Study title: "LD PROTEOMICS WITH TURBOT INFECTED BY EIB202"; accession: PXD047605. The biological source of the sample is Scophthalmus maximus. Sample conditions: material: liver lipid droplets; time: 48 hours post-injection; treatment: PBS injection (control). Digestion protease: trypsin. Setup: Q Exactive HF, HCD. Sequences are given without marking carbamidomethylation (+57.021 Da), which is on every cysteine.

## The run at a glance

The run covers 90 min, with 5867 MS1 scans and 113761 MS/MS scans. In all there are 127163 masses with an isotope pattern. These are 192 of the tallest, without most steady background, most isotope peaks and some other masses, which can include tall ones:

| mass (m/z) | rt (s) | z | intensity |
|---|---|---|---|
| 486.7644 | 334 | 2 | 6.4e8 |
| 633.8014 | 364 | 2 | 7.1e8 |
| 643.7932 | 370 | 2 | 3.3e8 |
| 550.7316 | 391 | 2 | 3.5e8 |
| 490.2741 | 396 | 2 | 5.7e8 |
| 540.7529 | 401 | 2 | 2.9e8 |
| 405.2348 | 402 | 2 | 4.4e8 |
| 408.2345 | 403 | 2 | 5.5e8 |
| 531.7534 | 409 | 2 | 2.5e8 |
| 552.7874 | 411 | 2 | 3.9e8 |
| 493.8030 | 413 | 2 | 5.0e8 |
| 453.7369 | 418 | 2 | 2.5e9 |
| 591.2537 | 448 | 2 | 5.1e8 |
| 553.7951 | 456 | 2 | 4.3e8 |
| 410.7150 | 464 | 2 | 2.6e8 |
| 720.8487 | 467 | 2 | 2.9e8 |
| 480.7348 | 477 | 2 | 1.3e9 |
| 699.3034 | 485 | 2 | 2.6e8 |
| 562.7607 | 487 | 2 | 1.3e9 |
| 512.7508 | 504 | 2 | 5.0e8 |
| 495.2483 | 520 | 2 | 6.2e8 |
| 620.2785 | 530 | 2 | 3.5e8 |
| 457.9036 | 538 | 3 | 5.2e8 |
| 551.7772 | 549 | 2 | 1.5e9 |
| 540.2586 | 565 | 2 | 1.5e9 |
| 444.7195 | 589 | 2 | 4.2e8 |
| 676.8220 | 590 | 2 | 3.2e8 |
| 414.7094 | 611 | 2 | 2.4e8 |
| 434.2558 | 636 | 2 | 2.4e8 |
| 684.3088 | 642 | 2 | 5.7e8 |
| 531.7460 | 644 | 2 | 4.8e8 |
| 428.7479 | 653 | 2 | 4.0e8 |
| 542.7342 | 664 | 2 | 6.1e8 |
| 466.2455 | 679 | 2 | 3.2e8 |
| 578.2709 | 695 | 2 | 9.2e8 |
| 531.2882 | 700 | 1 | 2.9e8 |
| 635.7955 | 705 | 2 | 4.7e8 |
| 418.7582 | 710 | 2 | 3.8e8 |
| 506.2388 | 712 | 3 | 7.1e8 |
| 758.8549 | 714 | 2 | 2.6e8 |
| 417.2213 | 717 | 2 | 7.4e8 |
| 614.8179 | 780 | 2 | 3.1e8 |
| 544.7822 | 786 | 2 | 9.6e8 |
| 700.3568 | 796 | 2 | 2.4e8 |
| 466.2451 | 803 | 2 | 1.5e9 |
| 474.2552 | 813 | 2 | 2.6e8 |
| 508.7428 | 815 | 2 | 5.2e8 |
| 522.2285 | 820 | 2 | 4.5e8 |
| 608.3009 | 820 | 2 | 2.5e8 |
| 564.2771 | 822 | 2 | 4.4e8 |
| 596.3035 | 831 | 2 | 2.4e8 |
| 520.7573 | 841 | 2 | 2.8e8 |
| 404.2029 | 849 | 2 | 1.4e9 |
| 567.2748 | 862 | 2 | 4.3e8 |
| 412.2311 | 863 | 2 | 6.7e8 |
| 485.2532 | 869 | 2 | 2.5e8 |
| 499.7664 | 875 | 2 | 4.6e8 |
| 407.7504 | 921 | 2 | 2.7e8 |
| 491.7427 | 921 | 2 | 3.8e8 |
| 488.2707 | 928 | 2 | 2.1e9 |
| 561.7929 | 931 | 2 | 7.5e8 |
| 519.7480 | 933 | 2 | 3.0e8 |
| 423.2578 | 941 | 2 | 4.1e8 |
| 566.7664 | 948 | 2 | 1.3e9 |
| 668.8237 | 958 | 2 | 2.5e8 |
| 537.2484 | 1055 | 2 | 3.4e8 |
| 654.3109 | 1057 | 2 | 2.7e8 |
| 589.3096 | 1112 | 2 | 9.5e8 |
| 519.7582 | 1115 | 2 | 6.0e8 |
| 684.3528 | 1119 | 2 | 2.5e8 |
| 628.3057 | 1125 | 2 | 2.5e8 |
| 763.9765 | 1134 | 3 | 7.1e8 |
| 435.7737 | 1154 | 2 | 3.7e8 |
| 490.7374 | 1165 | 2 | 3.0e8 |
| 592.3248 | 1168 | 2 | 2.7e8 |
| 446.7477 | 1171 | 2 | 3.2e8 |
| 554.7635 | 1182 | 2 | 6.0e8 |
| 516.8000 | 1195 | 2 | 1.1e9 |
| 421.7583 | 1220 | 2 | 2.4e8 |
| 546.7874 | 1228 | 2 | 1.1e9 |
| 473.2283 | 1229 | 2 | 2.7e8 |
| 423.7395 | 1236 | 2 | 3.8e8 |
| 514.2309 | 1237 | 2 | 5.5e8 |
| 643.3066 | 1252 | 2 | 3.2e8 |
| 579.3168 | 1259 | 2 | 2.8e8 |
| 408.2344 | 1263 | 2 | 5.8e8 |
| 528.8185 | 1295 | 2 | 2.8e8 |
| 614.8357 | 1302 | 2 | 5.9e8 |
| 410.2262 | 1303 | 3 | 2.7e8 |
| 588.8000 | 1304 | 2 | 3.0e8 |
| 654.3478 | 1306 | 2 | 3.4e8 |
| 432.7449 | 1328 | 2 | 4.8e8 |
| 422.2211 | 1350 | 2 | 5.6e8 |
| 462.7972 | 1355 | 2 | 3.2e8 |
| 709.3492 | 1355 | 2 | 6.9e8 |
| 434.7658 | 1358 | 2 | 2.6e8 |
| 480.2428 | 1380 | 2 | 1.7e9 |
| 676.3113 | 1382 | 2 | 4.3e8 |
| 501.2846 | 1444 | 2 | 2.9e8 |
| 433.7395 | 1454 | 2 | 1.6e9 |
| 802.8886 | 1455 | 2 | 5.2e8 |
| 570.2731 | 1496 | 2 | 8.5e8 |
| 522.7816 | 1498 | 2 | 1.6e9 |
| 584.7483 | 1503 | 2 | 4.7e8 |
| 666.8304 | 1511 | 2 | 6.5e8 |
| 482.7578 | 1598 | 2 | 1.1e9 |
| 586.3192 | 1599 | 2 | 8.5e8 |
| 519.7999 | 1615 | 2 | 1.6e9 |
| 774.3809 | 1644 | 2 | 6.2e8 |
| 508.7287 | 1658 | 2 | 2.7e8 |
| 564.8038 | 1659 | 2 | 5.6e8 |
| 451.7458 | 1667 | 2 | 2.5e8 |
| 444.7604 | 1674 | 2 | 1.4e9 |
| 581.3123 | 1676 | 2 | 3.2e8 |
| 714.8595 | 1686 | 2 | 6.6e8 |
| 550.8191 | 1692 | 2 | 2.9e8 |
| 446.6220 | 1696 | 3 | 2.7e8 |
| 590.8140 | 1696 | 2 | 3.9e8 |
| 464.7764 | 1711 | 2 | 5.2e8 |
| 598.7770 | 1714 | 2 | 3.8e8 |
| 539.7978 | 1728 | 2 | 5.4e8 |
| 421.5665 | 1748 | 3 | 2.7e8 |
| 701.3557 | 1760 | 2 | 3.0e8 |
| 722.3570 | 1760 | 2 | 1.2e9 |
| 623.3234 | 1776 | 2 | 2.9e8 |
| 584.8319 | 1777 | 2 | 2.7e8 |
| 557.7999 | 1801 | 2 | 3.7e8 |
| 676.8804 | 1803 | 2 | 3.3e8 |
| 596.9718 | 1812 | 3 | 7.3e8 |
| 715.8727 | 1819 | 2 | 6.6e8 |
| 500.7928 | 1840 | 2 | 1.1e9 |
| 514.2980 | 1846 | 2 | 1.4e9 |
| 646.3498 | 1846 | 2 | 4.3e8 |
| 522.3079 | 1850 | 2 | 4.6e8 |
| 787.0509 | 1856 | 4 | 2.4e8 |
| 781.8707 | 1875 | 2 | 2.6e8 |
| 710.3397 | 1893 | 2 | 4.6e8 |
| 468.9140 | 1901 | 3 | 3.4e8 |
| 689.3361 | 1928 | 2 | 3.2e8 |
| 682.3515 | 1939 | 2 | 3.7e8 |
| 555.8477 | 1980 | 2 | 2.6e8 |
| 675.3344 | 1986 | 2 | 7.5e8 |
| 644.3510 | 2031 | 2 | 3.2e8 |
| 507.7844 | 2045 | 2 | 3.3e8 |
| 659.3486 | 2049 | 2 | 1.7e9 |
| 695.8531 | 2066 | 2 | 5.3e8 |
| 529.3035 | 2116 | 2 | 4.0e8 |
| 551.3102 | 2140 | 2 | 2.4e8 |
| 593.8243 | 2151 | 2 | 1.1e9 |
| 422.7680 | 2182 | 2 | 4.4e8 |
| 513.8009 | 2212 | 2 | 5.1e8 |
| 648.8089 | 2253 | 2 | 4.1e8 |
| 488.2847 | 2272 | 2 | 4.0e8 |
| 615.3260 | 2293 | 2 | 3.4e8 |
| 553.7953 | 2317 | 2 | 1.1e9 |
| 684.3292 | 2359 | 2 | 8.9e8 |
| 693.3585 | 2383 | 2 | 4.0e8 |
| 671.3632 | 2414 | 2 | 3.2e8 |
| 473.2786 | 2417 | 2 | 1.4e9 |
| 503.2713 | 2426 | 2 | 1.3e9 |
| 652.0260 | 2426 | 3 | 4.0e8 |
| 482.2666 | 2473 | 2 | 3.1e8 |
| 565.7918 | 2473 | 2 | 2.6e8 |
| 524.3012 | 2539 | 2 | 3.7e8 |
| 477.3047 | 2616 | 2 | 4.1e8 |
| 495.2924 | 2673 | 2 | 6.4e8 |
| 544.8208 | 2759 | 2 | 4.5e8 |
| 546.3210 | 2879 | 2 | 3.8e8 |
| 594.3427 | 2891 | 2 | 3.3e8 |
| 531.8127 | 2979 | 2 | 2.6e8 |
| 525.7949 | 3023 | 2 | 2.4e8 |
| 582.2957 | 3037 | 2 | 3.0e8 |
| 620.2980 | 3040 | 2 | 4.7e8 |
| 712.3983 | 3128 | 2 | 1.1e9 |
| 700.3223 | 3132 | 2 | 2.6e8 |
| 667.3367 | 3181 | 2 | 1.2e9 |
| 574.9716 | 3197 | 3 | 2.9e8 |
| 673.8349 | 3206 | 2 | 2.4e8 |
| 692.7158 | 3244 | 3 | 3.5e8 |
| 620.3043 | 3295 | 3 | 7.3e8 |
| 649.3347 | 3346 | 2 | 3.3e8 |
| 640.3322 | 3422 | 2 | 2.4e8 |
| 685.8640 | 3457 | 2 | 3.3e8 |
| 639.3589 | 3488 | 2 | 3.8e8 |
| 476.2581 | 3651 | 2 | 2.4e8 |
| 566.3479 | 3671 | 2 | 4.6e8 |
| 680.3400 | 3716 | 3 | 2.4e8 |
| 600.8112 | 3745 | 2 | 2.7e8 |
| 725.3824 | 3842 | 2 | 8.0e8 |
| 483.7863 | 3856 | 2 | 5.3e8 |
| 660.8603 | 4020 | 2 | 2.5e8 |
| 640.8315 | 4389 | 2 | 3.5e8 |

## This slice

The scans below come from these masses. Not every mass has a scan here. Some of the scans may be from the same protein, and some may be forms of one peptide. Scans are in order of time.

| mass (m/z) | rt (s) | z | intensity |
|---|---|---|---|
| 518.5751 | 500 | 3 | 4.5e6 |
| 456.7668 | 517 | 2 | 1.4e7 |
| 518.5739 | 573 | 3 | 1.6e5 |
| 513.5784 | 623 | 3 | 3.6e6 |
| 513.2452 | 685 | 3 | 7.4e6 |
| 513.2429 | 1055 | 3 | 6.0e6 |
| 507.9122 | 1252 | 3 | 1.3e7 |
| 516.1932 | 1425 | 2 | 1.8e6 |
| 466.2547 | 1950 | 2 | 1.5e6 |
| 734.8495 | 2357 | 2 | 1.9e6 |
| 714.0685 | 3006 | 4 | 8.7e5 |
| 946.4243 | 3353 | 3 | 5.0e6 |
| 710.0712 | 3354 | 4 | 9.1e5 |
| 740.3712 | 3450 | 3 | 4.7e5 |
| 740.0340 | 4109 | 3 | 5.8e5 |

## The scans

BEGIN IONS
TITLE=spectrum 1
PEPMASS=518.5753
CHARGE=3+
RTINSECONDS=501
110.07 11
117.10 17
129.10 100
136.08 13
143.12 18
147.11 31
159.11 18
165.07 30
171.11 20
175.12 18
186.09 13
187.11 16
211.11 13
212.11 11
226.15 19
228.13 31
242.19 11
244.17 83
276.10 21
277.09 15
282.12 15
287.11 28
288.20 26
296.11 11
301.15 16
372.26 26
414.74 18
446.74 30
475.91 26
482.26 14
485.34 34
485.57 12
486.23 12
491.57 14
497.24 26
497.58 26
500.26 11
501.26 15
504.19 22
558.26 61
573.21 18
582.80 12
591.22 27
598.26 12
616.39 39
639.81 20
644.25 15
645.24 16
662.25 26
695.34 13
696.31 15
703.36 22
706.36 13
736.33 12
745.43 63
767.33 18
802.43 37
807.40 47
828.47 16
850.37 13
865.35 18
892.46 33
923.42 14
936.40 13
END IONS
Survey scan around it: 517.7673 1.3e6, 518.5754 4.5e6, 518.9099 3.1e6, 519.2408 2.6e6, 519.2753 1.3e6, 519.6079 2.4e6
Ion assignments: {"y1-H2O": 129.10, "y1": 147.11, "y2-H2O": 226.15, "y2": 244.17, "b2": 276.10, "y3": 372.26, "y7-CH4SO++": 414.74, "y7++": 446.74, "y8++": 482.26, "y4": 485.34, "prec-CH4SO+++": 497.24, "prec-CH4SO+++ isotope": 497.58, "b4": 504.19, "b5-H2O": 573.21, "y10++": 582.80, "b5": 591.22, "b6-CH4SO": 598.26, "y5": 616.39, "y11++": 639.81, "b6-H2O": 644.25, "b6": 662.25, "y12-NH3++": 695.34, "y6": 745.43, "y7": 892.46}
Shortlist:
#1 M(ox)QNNSAM(ox)EMLKPK	99%
From: glutathione transferase (SMAX5B_019321, A0A2U9BWF8)

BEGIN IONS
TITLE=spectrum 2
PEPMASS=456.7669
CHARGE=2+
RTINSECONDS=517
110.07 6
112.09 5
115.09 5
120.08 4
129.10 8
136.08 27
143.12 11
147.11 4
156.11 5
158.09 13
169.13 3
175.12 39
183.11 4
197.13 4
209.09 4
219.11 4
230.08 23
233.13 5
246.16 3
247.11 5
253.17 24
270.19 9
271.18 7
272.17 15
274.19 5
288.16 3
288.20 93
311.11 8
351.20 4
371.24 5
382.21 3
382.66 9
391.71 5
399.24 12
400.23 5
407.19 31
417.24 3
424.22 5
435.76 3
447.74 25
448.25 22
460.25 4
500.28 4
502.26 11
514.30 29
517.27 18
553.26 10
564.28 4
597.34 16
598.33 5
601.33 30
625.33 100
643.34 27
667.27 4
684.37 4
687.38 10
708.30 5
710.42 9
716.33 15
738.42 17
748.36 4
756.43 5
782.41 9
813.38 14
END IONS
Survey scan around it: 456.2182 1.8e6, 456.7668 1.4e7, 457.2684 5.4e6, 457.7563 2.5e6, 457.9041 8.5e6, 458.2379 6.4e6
Ion assignments: {"imm R-NH3": 112.09, "y1-NH3": 158.09, "y1": 175.12, "b2-NH3": 253.17, "b2": 270.19, "y2-NH3": 271.18, "y2": 288.20, "a3": 371.24, "b3-NH3": 382.21, "y6-NH3++": 391.71, "b3": 399.24, "y6++": 400.23, "y3": 417.24, "prec-NH3++": 448.25, "y4": 514.30, "a5": 597.34, "b5": 625.33, "y5": 643.34, "a6": 710.42, "b6": 738.42, "y6-NH3": 782.41}
Shortlist:
#1 LREPELR	99%
From: Uncharacterized protein (SMAX5B_005297, A0A2U9CH28)

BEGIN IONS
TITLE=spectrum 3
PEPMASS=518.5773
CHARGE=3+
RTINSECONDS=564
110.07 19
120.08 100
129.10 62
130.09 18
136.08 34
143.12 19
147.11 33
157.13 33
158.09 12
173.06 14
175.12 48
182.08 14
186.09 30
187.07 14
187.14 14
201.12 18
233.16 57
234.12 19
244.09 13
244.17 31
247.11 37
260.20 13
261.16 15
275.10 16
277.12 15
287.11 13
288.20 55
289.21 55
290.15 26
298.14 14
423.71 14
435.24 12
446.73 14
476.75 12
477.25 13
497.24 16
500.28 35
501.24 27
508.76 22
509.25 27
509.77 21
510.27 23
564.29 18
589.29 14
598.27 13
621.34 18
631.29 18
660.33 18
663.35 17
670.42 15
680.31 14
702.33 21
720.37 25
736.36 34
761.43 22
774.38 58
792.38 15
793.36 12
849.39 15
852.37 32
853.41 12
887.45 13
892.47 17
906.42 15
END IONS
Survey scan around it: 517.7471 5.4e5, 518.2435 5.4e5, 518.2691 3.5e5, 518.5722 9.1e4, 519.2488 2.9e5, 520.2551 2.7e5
Same precursor as scan 1. A modification may sit on another residue here, which would move the fragments between the two sites. The peaks in common include scan 1's y1, y2, y7 and y7++.
Ion assignments: {"y1-H2O": 129.10, "y1-NH3": 130.09, "y1": 147.11, "y2": 244.17, "y7++": 446.73, "prec-CH4SO+++": 497.24, "y6": 761.43, "y7": 892.47}
Shortlist:
#1 M(ox)QNNSAMEM(ox)LKPK	85%
From: glutathione transferase (SMAX5B_019321, A0A2U9BWF8)

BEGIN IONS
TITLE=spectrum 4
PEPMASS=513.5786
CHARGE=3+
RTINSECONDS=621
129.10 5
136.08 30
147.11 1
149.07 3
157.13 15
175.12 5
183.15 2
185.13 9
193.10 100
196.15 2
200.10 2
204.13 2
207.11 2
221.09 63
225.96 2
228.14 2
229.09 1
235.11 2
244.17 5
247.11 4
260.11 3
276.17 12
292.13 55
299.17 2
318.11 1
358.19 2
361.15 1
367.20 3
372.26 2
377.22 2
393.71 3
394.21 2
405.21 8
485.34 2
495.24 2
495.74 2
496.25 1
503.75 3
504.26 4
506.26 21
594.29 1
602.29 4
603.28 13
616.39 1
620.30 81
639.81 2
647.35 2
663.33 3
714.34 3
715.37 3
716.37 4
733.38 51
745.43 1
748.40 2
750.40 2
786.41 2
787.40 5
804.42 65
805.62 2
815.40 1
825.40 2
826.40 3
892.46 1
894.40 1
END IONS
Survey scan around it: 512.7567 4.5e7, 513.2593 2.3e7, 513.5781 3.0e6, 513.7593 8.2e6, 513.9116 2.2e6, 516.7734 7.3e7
Ion assignments: {"y1-H2O": 129.10, "y1": 147.11, "y2": 244.17, "b2": 260.11, "y3": 372.26, "y4": 485.34, "y5": 616.39, "y11++": 639.81, "y6": 745.43, "y7": 892.46}
Shortlist:
#1 MQNNSAM(ox)EMLKPK picked at isotope +1	90%
From: glutathione transferase (SMAX5B_019321, A0A2U9BWF8)

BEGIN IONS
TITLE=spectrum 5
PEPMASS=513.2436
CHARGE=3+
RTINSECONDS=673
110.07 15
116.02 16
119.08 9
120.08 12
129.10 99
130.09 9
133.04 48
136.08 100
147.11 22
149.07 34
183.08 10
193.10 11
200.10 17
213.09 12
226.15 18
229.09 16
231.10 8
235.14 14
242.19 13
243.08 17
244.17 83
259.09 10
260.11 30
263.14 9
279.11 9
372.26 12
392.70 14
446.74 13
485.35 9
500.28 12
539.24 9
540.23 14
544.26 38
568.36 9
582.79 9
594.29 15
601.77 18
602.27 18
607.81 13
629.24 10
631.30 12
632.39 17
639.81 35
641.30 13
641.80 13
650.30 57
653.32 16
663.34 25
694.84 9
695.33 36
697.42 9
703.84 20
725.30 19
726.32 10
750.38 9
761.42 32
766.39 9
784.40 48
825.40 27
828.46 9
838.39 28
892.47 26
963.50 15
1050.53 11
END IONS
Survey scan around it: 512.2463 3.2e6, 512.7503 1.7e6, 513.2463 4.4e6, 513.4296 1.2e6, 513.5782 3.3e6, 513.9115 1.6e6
Against scan 1, the neutral mass is about 16.00 Da lighter. Shared peaks include scan 1's y1, y2, y3, y4, y7, y7++, y10++ and y11++. Moved by the same mass: scan 1's b2 to 260.11.
Ion assignments: {"y1-H2O": 129.10, "y1-NH3": 130.09, "y1": 147.11, "y2-H2O": 226.15, "b2-NH3": 243.08, "y2": 244.17, "b2": 260.11, "y3": 372.26, "y7++": 446.74, "y4": 485.35, "y10++": 582.79, "y11-CH4SO++": 607.81, "y11-NH3++": 631.30, "y11++": 639.81, "y12-H2O++": 694.84, "y12-NH3++": 695.33, "y6-CH4SO": 697.42, "y12++": 703.84, "y6": 761.42, "y7-CH4SO": 828.46, "y7": 892.47, "y8": 963.50, "y9": 1050.53}
Shortlist:
#1 MQNNSAMEM(ox)LKPK	99%
From: glutathione transferase (SMAX5B_019321, A0A2U9BWF8)

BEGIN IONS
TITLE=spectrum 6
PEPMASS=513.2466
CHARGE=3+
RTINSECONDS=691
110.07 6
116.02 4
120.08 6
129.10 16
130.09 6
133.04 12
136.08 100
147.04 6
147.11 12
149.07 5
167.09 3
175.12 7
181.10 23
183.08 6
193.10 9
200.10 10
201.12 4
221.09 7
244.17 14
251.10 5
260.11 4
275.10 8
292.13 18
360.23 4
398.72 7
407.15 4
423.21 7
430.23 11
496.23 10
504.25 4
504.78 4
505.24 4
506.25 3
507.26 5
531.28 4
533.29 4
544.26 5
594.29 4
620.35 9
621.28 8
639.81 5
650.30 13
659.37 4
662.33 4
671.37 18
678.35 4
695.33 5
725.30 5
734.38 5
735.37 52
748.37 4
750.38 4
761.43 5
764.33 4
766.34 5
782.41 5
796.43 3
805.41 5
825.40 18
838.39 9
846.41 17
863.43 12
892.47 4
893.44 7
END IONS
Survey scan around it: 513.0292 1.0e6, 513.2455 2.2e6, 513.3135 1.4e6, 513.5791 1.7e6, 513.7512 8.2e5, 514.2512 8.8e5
Same precursor as scan 5 and at about the same time. Recurring here: that scan's b2, y1, y2, y6, y7 and y11++.
Ion assignments: {"y1-H2O": 129.10, "y1-NH3": 130.09, "y1": 147.11, "y2": 244.17, "b2": 260.11, "y11++": 639.81, "y12-NH3++": 695.33, "y6": 761.43, "y7": 892.47}
Shortlist:
#1 MQNNSAMEM(ox)LKPK	85%
From: glutathione transferase (SMAX5B_019321, A0A2U9BWF8)

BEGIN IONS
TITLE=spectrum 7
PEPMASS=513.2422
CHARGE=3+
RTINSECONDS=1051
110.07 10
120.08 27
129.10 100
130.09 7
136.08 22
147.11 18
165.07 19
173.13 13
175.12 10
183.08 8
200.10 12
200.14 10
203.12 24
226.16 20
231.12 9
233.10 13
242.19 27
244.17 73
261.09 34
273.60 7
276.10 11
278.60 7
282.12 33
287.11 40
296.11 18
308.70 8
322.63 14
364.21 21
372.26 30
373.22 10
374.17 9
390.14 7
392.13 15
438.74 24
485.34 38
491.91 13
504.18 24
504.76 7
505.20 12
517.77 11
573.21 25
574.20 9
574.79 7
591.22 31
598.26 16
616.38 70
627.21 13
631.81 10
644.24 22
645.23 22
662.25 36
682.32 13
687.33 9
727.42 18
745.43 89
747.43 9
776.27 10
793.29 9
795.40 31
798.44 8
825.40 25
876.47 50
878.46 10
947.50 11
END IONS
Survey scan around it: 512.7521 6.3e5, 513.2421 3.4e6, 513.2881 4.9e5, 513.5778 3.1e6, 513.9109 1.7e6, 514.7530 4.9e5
Same precursor as scan 5, but 6 min later. A modification may sit on another residue here, which would move the fragments between the two sites. Shared peaks include scan 5's y1, y2, y3 and y4.
Ion assignments: {"y1-H2O": 129.10, "y1-NH3": 130.09, "y1": 147.11, "y2-H2O": 226.16, "internal-ME-CO": 233.10, "internal-LK": 242.19, "y2": 244.17, "internal-ME": 261.09, "b2": 276.10, "y5++": 308.70, "y6-H2O++": 364.21, "y3": 372.26, "y6++": 373.22, "internal-EML": 374.17, "b3": 390.14, "internal-MEM": 392.13, "y7++": 438.74, "y4": 485.34, "prec-CH4SO+++": 491.91, "b4": 504.18, "y9++": 517.77, "b5-H2O": 573.21, "b5-NH3": 574.20, "y10++": 574.79, "b5": 591.22, "b6-CH4SO": 598.26, "y5": 616.38, "y11++": 631.81, "b6-H2O": 644.24, "b6-NH3": 645.23, "b6": 662.25, "y12-NH3++": 687.33, "y6-H2O": 727.42, "y6": 745.43, "b7-NH3": 776.27, "b7": 793.29, "y7": 876.47, "y8": 947.50}
Shortlist:
#1 M(ox)QNNSAMEMLKPK	99%
From: glutathione transferase (SMAX5B_019321, A0A2U9BWF8)

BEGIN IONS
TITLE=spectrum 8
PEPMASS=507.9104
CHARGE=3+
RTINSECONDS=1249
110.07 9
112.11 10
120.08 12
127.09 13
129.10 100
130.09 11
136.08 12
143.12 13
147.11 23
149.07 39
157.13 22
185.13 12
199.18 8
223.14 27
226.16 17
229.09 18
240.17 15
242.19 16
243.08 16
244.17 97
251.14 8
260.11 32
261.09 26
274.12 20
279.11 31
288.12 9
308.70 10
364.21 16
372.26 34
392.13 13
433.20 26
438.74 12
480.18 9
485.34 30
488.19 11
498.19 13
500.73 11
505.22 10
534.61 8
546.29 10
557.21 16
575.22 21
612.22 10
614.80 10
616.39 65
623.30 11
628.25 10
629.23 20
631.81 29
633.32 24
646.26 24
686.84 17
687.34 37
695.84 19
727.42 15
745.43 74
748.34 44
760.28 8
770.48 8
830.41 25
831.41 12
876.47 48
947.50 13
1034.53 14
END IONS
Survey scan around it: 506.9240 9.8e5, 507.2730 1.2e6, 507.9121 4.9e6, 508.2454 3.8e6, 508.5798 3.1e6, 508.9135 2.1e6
Against scan 7, the neutral mass is about 16.00 Da lighter. The peaks in common include that scan's y4, y5, y5++, y6, y7, y7++, y8 and y11++. Shifted by that mass: scan 7's b2 to 260.11, b4 to 488.19, b5 to 575.22, b6 to 646.26.
Ion assignments: {"y1-H2O": 129.10, "y1-NH3": 130.09, "y1": 147.11, "y2-H2O": 226.16, "internal-NN": 229.09, "internal-LK": 242.19, "b2-NH3": 243.08, "y2": 244.17, "b2": 260.11, "internal-ME": 261.09, "y5++": 308.70, "y6-H2O++": 364.21, "y3": 372.26, "internal-MEM": 392.13, "y7++": 438.74, "y4": 485.34, "b4": 488.19, "internal-MEML": 505.22, "b5-H2O": 557.21, "b5": 575.22, "y5": 616.39, "y11-NH3++": 623.30, "b6-H2O": 628.25, "b6-NH3": 629.23, "y11++": 631.81, "b6": 646.26, "y12-H2O++": 686.84, "y12-NH3++": 687.34, "y12++": 695.84, "y6-H2O": 727.42, "y6": 745.43, "b7-NH3": 760.28, "y7": 876.47, "y8": 947.50, "y9": 1034.53}
Shortlist:
#1 MQNNSAMEMLKPK	99%
From: glutathione transferase (SMAX5B_019321, A0A2U9BWF8)

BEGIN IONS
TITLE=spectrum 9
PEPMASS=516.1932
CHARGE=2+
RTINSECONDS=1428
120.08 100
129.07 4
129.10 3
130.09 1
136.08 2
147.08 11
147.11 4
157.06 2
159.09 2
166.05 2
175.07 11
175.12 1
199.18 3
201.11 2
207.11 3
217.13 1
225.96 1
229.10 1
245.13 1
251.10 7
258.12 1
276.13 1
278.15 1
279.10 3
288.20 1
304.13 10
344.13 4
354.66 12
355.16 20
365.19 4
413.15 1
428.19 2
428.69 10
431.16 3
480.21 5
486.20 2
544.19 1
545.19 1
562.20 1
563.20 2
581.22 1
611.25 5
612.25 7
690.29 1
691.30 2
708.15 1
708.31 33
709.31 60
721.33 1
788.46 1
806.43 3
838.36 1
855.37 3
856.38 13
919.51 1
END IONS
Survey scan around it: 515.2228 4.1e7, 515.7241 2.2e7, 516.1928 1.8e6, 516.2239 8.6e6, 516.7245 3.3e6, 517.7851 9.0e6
Ion assignments: none
Shortlist: no reliable match

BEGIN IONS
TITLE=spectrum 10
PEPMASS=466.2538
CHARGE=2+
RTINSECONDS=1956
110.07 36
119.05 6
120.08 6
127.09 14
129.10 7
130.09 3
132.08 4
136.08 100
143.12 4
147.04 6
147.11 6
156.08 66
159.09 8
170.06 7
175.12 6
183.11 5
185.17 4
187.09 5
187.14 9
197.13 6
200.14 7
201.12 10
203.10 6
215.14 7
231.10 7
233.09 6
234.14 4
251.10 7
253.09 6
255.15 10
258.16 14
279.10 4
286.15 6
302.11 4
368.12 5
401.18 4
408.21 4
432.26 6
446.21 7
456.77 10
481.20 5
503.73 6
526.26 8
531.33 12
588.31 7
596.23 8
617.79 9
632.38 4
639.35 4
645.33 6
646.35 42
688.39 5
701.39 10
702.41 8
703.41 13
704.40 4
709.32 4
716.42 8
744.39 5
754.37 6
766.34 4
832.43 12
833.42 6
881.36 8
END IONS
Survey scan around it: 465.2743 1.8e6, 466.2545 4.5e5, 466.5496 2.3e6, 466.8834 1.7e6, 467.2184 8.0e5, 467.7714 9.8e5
Ion assignments: {"y1-H2O": 129.10, "y1-NH3": 130.09, "y1": 147.11, "imm W": 159.09, "a2": 258.16, "b2": 286.15, "b3": 401.18, "y3": 432.26, "y4": 531.33, "y5": 646.35}
Shortlist:
#1 ERDVVWK	70%
#2 ERDDRLK	10%
From: Titin (SMAX5B_013270, A0A2U9CC92), if the peptide is right

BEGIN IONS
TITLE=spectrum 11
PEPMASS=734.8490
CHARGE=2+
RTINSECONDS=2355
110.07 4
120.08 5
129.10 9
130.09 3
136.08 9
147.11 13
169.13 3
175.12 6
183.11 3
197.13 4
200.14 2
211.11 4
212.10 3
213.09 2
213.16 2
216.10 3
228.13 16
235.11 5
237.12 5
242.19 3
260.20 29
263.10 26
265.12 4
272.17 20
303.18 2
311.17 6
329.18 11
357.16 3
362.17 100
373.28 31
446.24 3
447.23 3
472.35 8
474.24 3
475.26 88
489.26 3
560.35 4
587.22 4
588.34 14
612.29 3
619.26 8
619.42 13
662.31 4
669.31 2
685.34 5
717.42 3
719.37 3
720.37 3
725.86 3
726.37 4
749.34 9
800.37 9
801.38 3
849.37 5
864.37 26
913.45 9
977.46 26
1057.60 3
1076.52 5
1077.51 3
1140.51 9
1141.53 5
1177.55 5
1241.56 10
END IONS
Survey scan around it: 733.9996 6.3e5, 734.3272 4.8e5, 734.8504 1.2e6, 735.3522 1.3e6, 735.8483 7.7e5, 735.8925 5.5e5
Ion assignments: {"imm Y": 136.08, "y1": 175.12, "a2": 200.14, "b2-NH3": 211.11, "b2": 228.13, "y2": 272.17, "b3-H2O": 311.17, "b3": 329.18, "b4-H2O": 474.24, "y5": 662.31, "y11-H2O++": 669.31, "y6-CH4SO": 685.34, "y6": 749.34, "y7-CH4SO": 800.37, "y7": 864.37, "y8-CH4SO": 913.45, "y8": 977.46, "y9-CH4SO": 1076.52, "b9": 1140.51, "y10": 1241.56}
Shortlist:
#1 LNTYIDSWM(ox)GPR	99%
From: Elongation of very long chain fatty acids protein 5 (ELO, Q8UVB9)

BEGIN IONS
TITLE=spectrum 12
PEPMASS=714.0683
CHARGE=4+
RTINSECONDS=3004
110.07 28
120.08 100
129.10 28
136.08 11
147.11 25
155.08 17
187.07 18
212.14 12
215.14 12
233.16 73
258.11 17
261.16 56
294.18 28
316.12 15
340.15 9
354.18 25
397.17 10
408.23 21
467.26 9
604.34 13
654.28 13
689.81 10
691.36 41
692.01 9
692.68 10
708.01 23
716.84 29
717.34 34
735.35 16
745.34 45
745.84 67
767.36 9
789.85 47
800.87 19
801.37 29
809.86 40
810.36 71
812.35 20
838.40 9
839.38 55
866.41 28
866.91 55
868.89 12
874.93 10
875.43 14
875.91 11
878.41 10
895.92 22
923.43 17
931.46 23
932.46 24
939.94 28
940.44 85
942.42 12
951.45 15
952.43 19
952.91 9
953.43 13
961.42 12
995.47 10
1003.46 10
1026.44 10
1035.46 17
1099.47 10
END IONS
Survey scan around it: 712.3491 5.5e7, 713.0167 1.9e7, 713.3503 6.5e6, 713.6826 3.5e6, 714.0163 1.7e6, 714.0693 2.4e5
Ion assignments: {"imm H": 110.07, "imm F": 120.08, "y1-H2O": 129.10, "y1": 147.11, "b2": 258.11, "internal-GEE": 316.12, "b3-NH3": 340.15, "b4-NH3": 397.17, "y5": 604.34, "b6-H2O": 654.28, "y6": 691.36, "b7-H2O": 767.36, "b14-H2O++": 812.35, "y7": 838.40, "y14++": 839.38, "b15-H2O++": 868.89, "b16-H2O++": 942.42, "y8": 952.43, "y16-NH3++": 952.91, "y16++": 961.42, "y17-NH3++": 1026.44, "y9": 1099.47}
Shortlist:
#1 QEVGEELFDEAHEQLM(ox)NM(ox)SSLQEK	90%
From: glutathione transferase (SMAX5B_019321, A0A2U9BWF8)

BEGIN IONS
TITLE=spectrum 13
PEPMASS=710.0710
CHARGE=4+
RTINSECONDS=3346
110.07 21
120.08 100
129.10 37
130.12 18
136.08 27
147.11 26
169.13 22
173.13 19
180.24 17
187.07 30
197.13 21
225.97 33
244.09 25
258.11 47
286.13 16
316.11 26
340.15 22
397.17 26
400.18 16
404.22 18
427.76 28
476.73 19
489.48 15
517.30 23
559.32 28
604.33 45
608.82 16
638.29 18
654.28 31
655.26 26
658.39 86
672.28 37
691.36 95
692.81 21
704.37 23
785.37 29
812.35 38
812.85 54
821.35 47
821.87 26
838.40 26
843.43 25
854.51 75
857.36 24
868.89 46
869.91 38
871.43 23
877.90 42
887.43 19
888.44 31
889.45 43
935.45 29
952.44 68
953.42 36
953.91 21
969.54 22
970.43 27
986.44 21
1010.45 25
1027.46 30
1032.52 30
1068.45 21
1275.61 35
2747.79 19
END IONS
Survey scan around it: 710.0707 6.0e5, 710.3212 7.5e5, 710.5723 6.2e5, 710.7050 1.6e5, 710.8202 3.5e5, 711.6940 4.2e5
Against scan 12, the neutral mass is about 15.99 Da lighter. The peaks in common include scan 12's b2, y1, y5, y6, y7 and y8. Moved by the same mass, divided by the ion's charge: scan 12's y16++ to 953.42.
Ion assignments: {"imm H": 110.07, "imm F": 120.08, "y1-H2O": 129.10, "y1": 147.11, "internal-GE": 187.07, "b2": 258.11, "internal-GEE": 316.11, "b3-NH3": 340.15, "b4-NH3": 397.17, "y3": 404.22, "y8++": 476.73, "y4": 517.30, "y5": 604.33, "b6-H2O": 654.28, "b6-NH3": 655.26, "b6": 672.28, "y6": 691.36, "b12++": 692.81, "b7": 785.37, "b14-H2O++": 812.35, "b14-NH3++": 812.85, "b14++": 821.35, "y7": 838.40, "b15-H2O++": 868.89, "b15++": 877.90, "y8-CH4SO": 888.44, "y8": 952.44, "y16++": 953.42}
Shortlist:
#1 QEVGEELFDEAHEQLMNM(ox)SSLQEK	99%
From: glutathione transferase (SMAX5B_019321, A0A2U9BWF8)

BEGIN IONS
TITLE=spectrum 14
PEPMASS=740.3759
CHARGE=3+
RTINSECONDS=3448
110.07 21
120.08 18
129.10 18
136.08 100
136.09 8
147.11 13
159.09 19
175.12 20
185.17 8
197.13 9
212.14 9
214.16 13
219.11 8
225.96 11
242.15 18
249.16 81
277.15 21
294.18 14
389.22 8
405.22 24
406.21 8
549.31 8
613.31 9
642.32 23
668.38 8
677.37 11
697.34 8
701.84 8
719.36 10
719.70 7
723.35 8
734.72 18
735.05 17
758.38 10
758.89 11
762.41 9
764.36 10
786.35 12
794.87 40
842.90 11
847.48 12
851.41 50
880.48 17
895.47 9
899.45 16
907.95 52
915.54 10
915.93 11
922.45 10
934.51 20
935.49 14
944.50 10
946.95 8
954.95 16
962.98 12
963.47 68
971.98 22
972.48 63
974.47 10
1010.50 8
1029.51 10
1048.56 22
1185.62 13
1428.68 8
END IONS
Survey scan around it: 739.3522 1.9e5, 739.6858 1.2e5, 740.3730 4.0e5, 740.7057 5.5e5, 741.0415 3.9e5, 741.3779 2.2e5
Ion assignments: {"imm H": 110.07, "imm F": 120.08, "imm Y": 136.08, "y1": 175.12, "internal-LQ-CO": 214.16, "internal-LQ": 242.15, "a2": 249.16, "b2": 277.15, "b3": 405.22, "y4": 549.31, "y5": 677.37, "y13-NH3++": 786.35, "y13++": 794.87, "y14-NH3++": 842.90, "y7": 847.48, "y14++": 851.41, "y15-NH3++": 899.45, "y15++": 907.95, "y8": 934.51, "y16-H2O++": 962.98, "y16-NH3++": 963.47, "y16++": 971.98, "y9": 1048.56, "y10": 1185.62, "y12": 1428.68}
Shortlist:
#1 YLQLLCENHNSGLQNFLR	99%
From: Inositol 1,4,5-trisphosphate receptor (SMAX5B_010097, A0A2U9BWJ0)

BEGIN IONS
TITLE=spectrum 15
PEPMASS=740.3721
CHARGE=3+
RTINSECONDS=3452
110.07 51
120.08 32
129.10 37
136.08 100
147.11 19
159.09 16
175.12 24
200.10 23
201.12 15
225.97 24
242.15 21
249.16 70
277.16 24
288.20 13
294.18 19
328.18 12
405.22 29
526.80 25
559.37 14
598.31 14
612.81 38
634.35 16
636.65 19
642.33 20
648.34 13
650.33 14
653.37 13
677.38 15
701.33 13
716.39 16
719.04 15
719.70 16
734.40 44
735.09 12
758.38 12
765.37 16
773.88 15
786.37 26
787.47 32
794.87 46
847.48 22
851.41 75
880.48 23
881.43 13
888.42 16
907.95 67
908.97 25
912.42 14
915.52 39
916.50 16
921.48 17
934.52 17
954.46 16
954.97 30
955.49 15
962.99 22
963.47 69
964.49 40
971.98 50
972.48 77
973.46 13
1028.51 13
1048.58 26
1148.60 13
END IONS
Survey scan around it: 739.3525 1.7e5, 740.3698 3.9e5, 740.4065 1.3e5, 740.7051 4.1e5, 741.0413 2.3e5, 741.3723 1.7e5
Same precursor as scan 14 and at about the same time. Shared peaks include that scan's y1, y5, y7, y8, y13++, y14++, y15++ and y16++.
Ion assignments: {"imm H": 110.07, "imm F": 120.08, "imm Y": 136.08, "y1": 175.12, "internal-LQ": 242.15, "a2": 249.16, "b2": 277.16, "y2": 288.20, "b3": 405.22, "y11++": 650.33, "y5": 677.38, "y13-NH3++": 786.37, "y13++": 794.87, "y7": 847.48, "y14++": 851.41, "y15++": 907.95, "y8-H2O": 916.50, "y8": 934.52, "y16-H2O++": 962.99, "y16-NH3++": 963.47, "y16++": 971.98, "y16++ isotope": 972.48, "y17++": 1028.51}
Shortlist:
#1 YLQLLCENHNSGLQNFLR	95%
From: Inositol 1,4,5-trisphosphate receptor (SMAX5B_010097, A0A2U9BWJ0)

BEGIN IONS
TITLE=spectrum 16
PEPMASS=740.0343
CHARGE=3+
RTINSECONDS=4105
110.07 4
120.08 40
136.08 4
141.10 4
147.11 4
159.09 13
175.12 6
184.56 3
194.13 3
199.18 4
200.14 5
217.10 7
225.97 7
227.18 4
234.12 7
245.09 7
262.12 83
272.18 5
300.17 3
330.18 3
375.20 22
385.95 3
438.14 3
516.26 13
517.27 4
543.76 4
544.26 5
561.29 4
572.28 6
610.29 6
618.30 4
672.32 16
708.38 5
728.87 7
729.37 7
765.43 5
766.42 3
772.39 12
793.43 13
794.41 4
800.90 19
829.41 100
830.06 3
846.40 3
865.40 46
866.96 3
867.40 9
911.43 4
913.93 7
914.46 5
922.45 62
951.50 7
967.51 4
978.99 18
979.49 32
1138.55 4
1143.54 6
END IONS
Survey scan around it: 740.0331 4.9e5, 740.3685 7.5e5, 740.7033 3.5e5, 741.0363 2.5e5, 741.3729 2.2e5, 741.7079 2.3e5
Ion assignments: none
Shortlist: none found

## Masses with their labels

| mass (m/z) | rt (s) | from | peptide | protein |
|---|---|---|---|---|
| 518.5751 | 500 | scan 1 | M(ox)QNNSAM(ox)EMLKPK | glutathione transferase (A0A2U9BWF8) |
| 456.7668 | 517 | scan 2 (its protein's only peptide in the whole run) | LREPELR | Uncharacterized protein (A0A2U9CH28) (rests on one peptide) |
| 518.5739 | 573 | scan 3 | M(ox)QNNSAMEM(ox)LKPK | glutathione transferase (A0A2U9BWF8) |
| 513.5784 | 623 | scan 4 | MQNNSAM(ox)EMLKPK picked at isotope +1 | glutathione transferase (A0A2U9BWF8) |
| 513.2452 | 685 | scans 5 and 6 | MQNNSAMEM(ox)LKPK | glutathione transferase (A0A2U9BWF8) |
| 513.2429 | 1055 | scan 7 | M(ox)QNNSAMEMLKPK | glutathione transferase (A0A2U9BWF8) |
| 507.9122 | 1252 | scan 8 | MQNNSAMEMLKPK | glutathione transferase (A0A2U9BWF8) |
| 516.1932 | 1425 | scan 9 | unknown | - |
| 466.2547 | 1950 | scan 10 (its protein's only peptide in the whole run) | ERDVVWK (uncertain) | Titin (A0A2U9CC92), if the peptide is right (rests on one peptide) |
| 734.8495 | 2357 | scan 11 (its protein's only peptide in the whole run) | LNTYIDSWM(ox)GPR | ELO (rests on one peptide) |
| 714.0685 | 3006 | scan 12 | QEVGEELFDEAHEQLM(ox)NM(ox)SSLQEK | glutathione transferase (A0A2U9BWF8) |
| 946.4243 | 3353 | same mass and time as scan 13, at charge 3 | QEVGEELFDEAHEQLMNM(ox)SSLQEK | glutathione transferase (A0A2U9BWF8) |
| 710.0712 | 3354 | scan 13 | QEVGEELFDEAHEQLMNM(ox)SSLQEK | glutathione transferase (A0A2U9BWF8) |
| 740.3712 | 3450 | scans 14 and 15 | YLQLLCENHNSGLQNFLR | Inositol 1,4,5-trisphosphate receptor (A0A2U9BWJ0) |
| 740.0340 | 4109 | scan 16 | unknown | - |

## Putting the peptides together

- Scans 1, 3, 4, 5, 6, 7, 8, 12 and 13: 2 peptides of glutathione transferase (SMAX5B_019321, A0A2U9BWF8). These scans cover residues 425-461 of its 467 residues.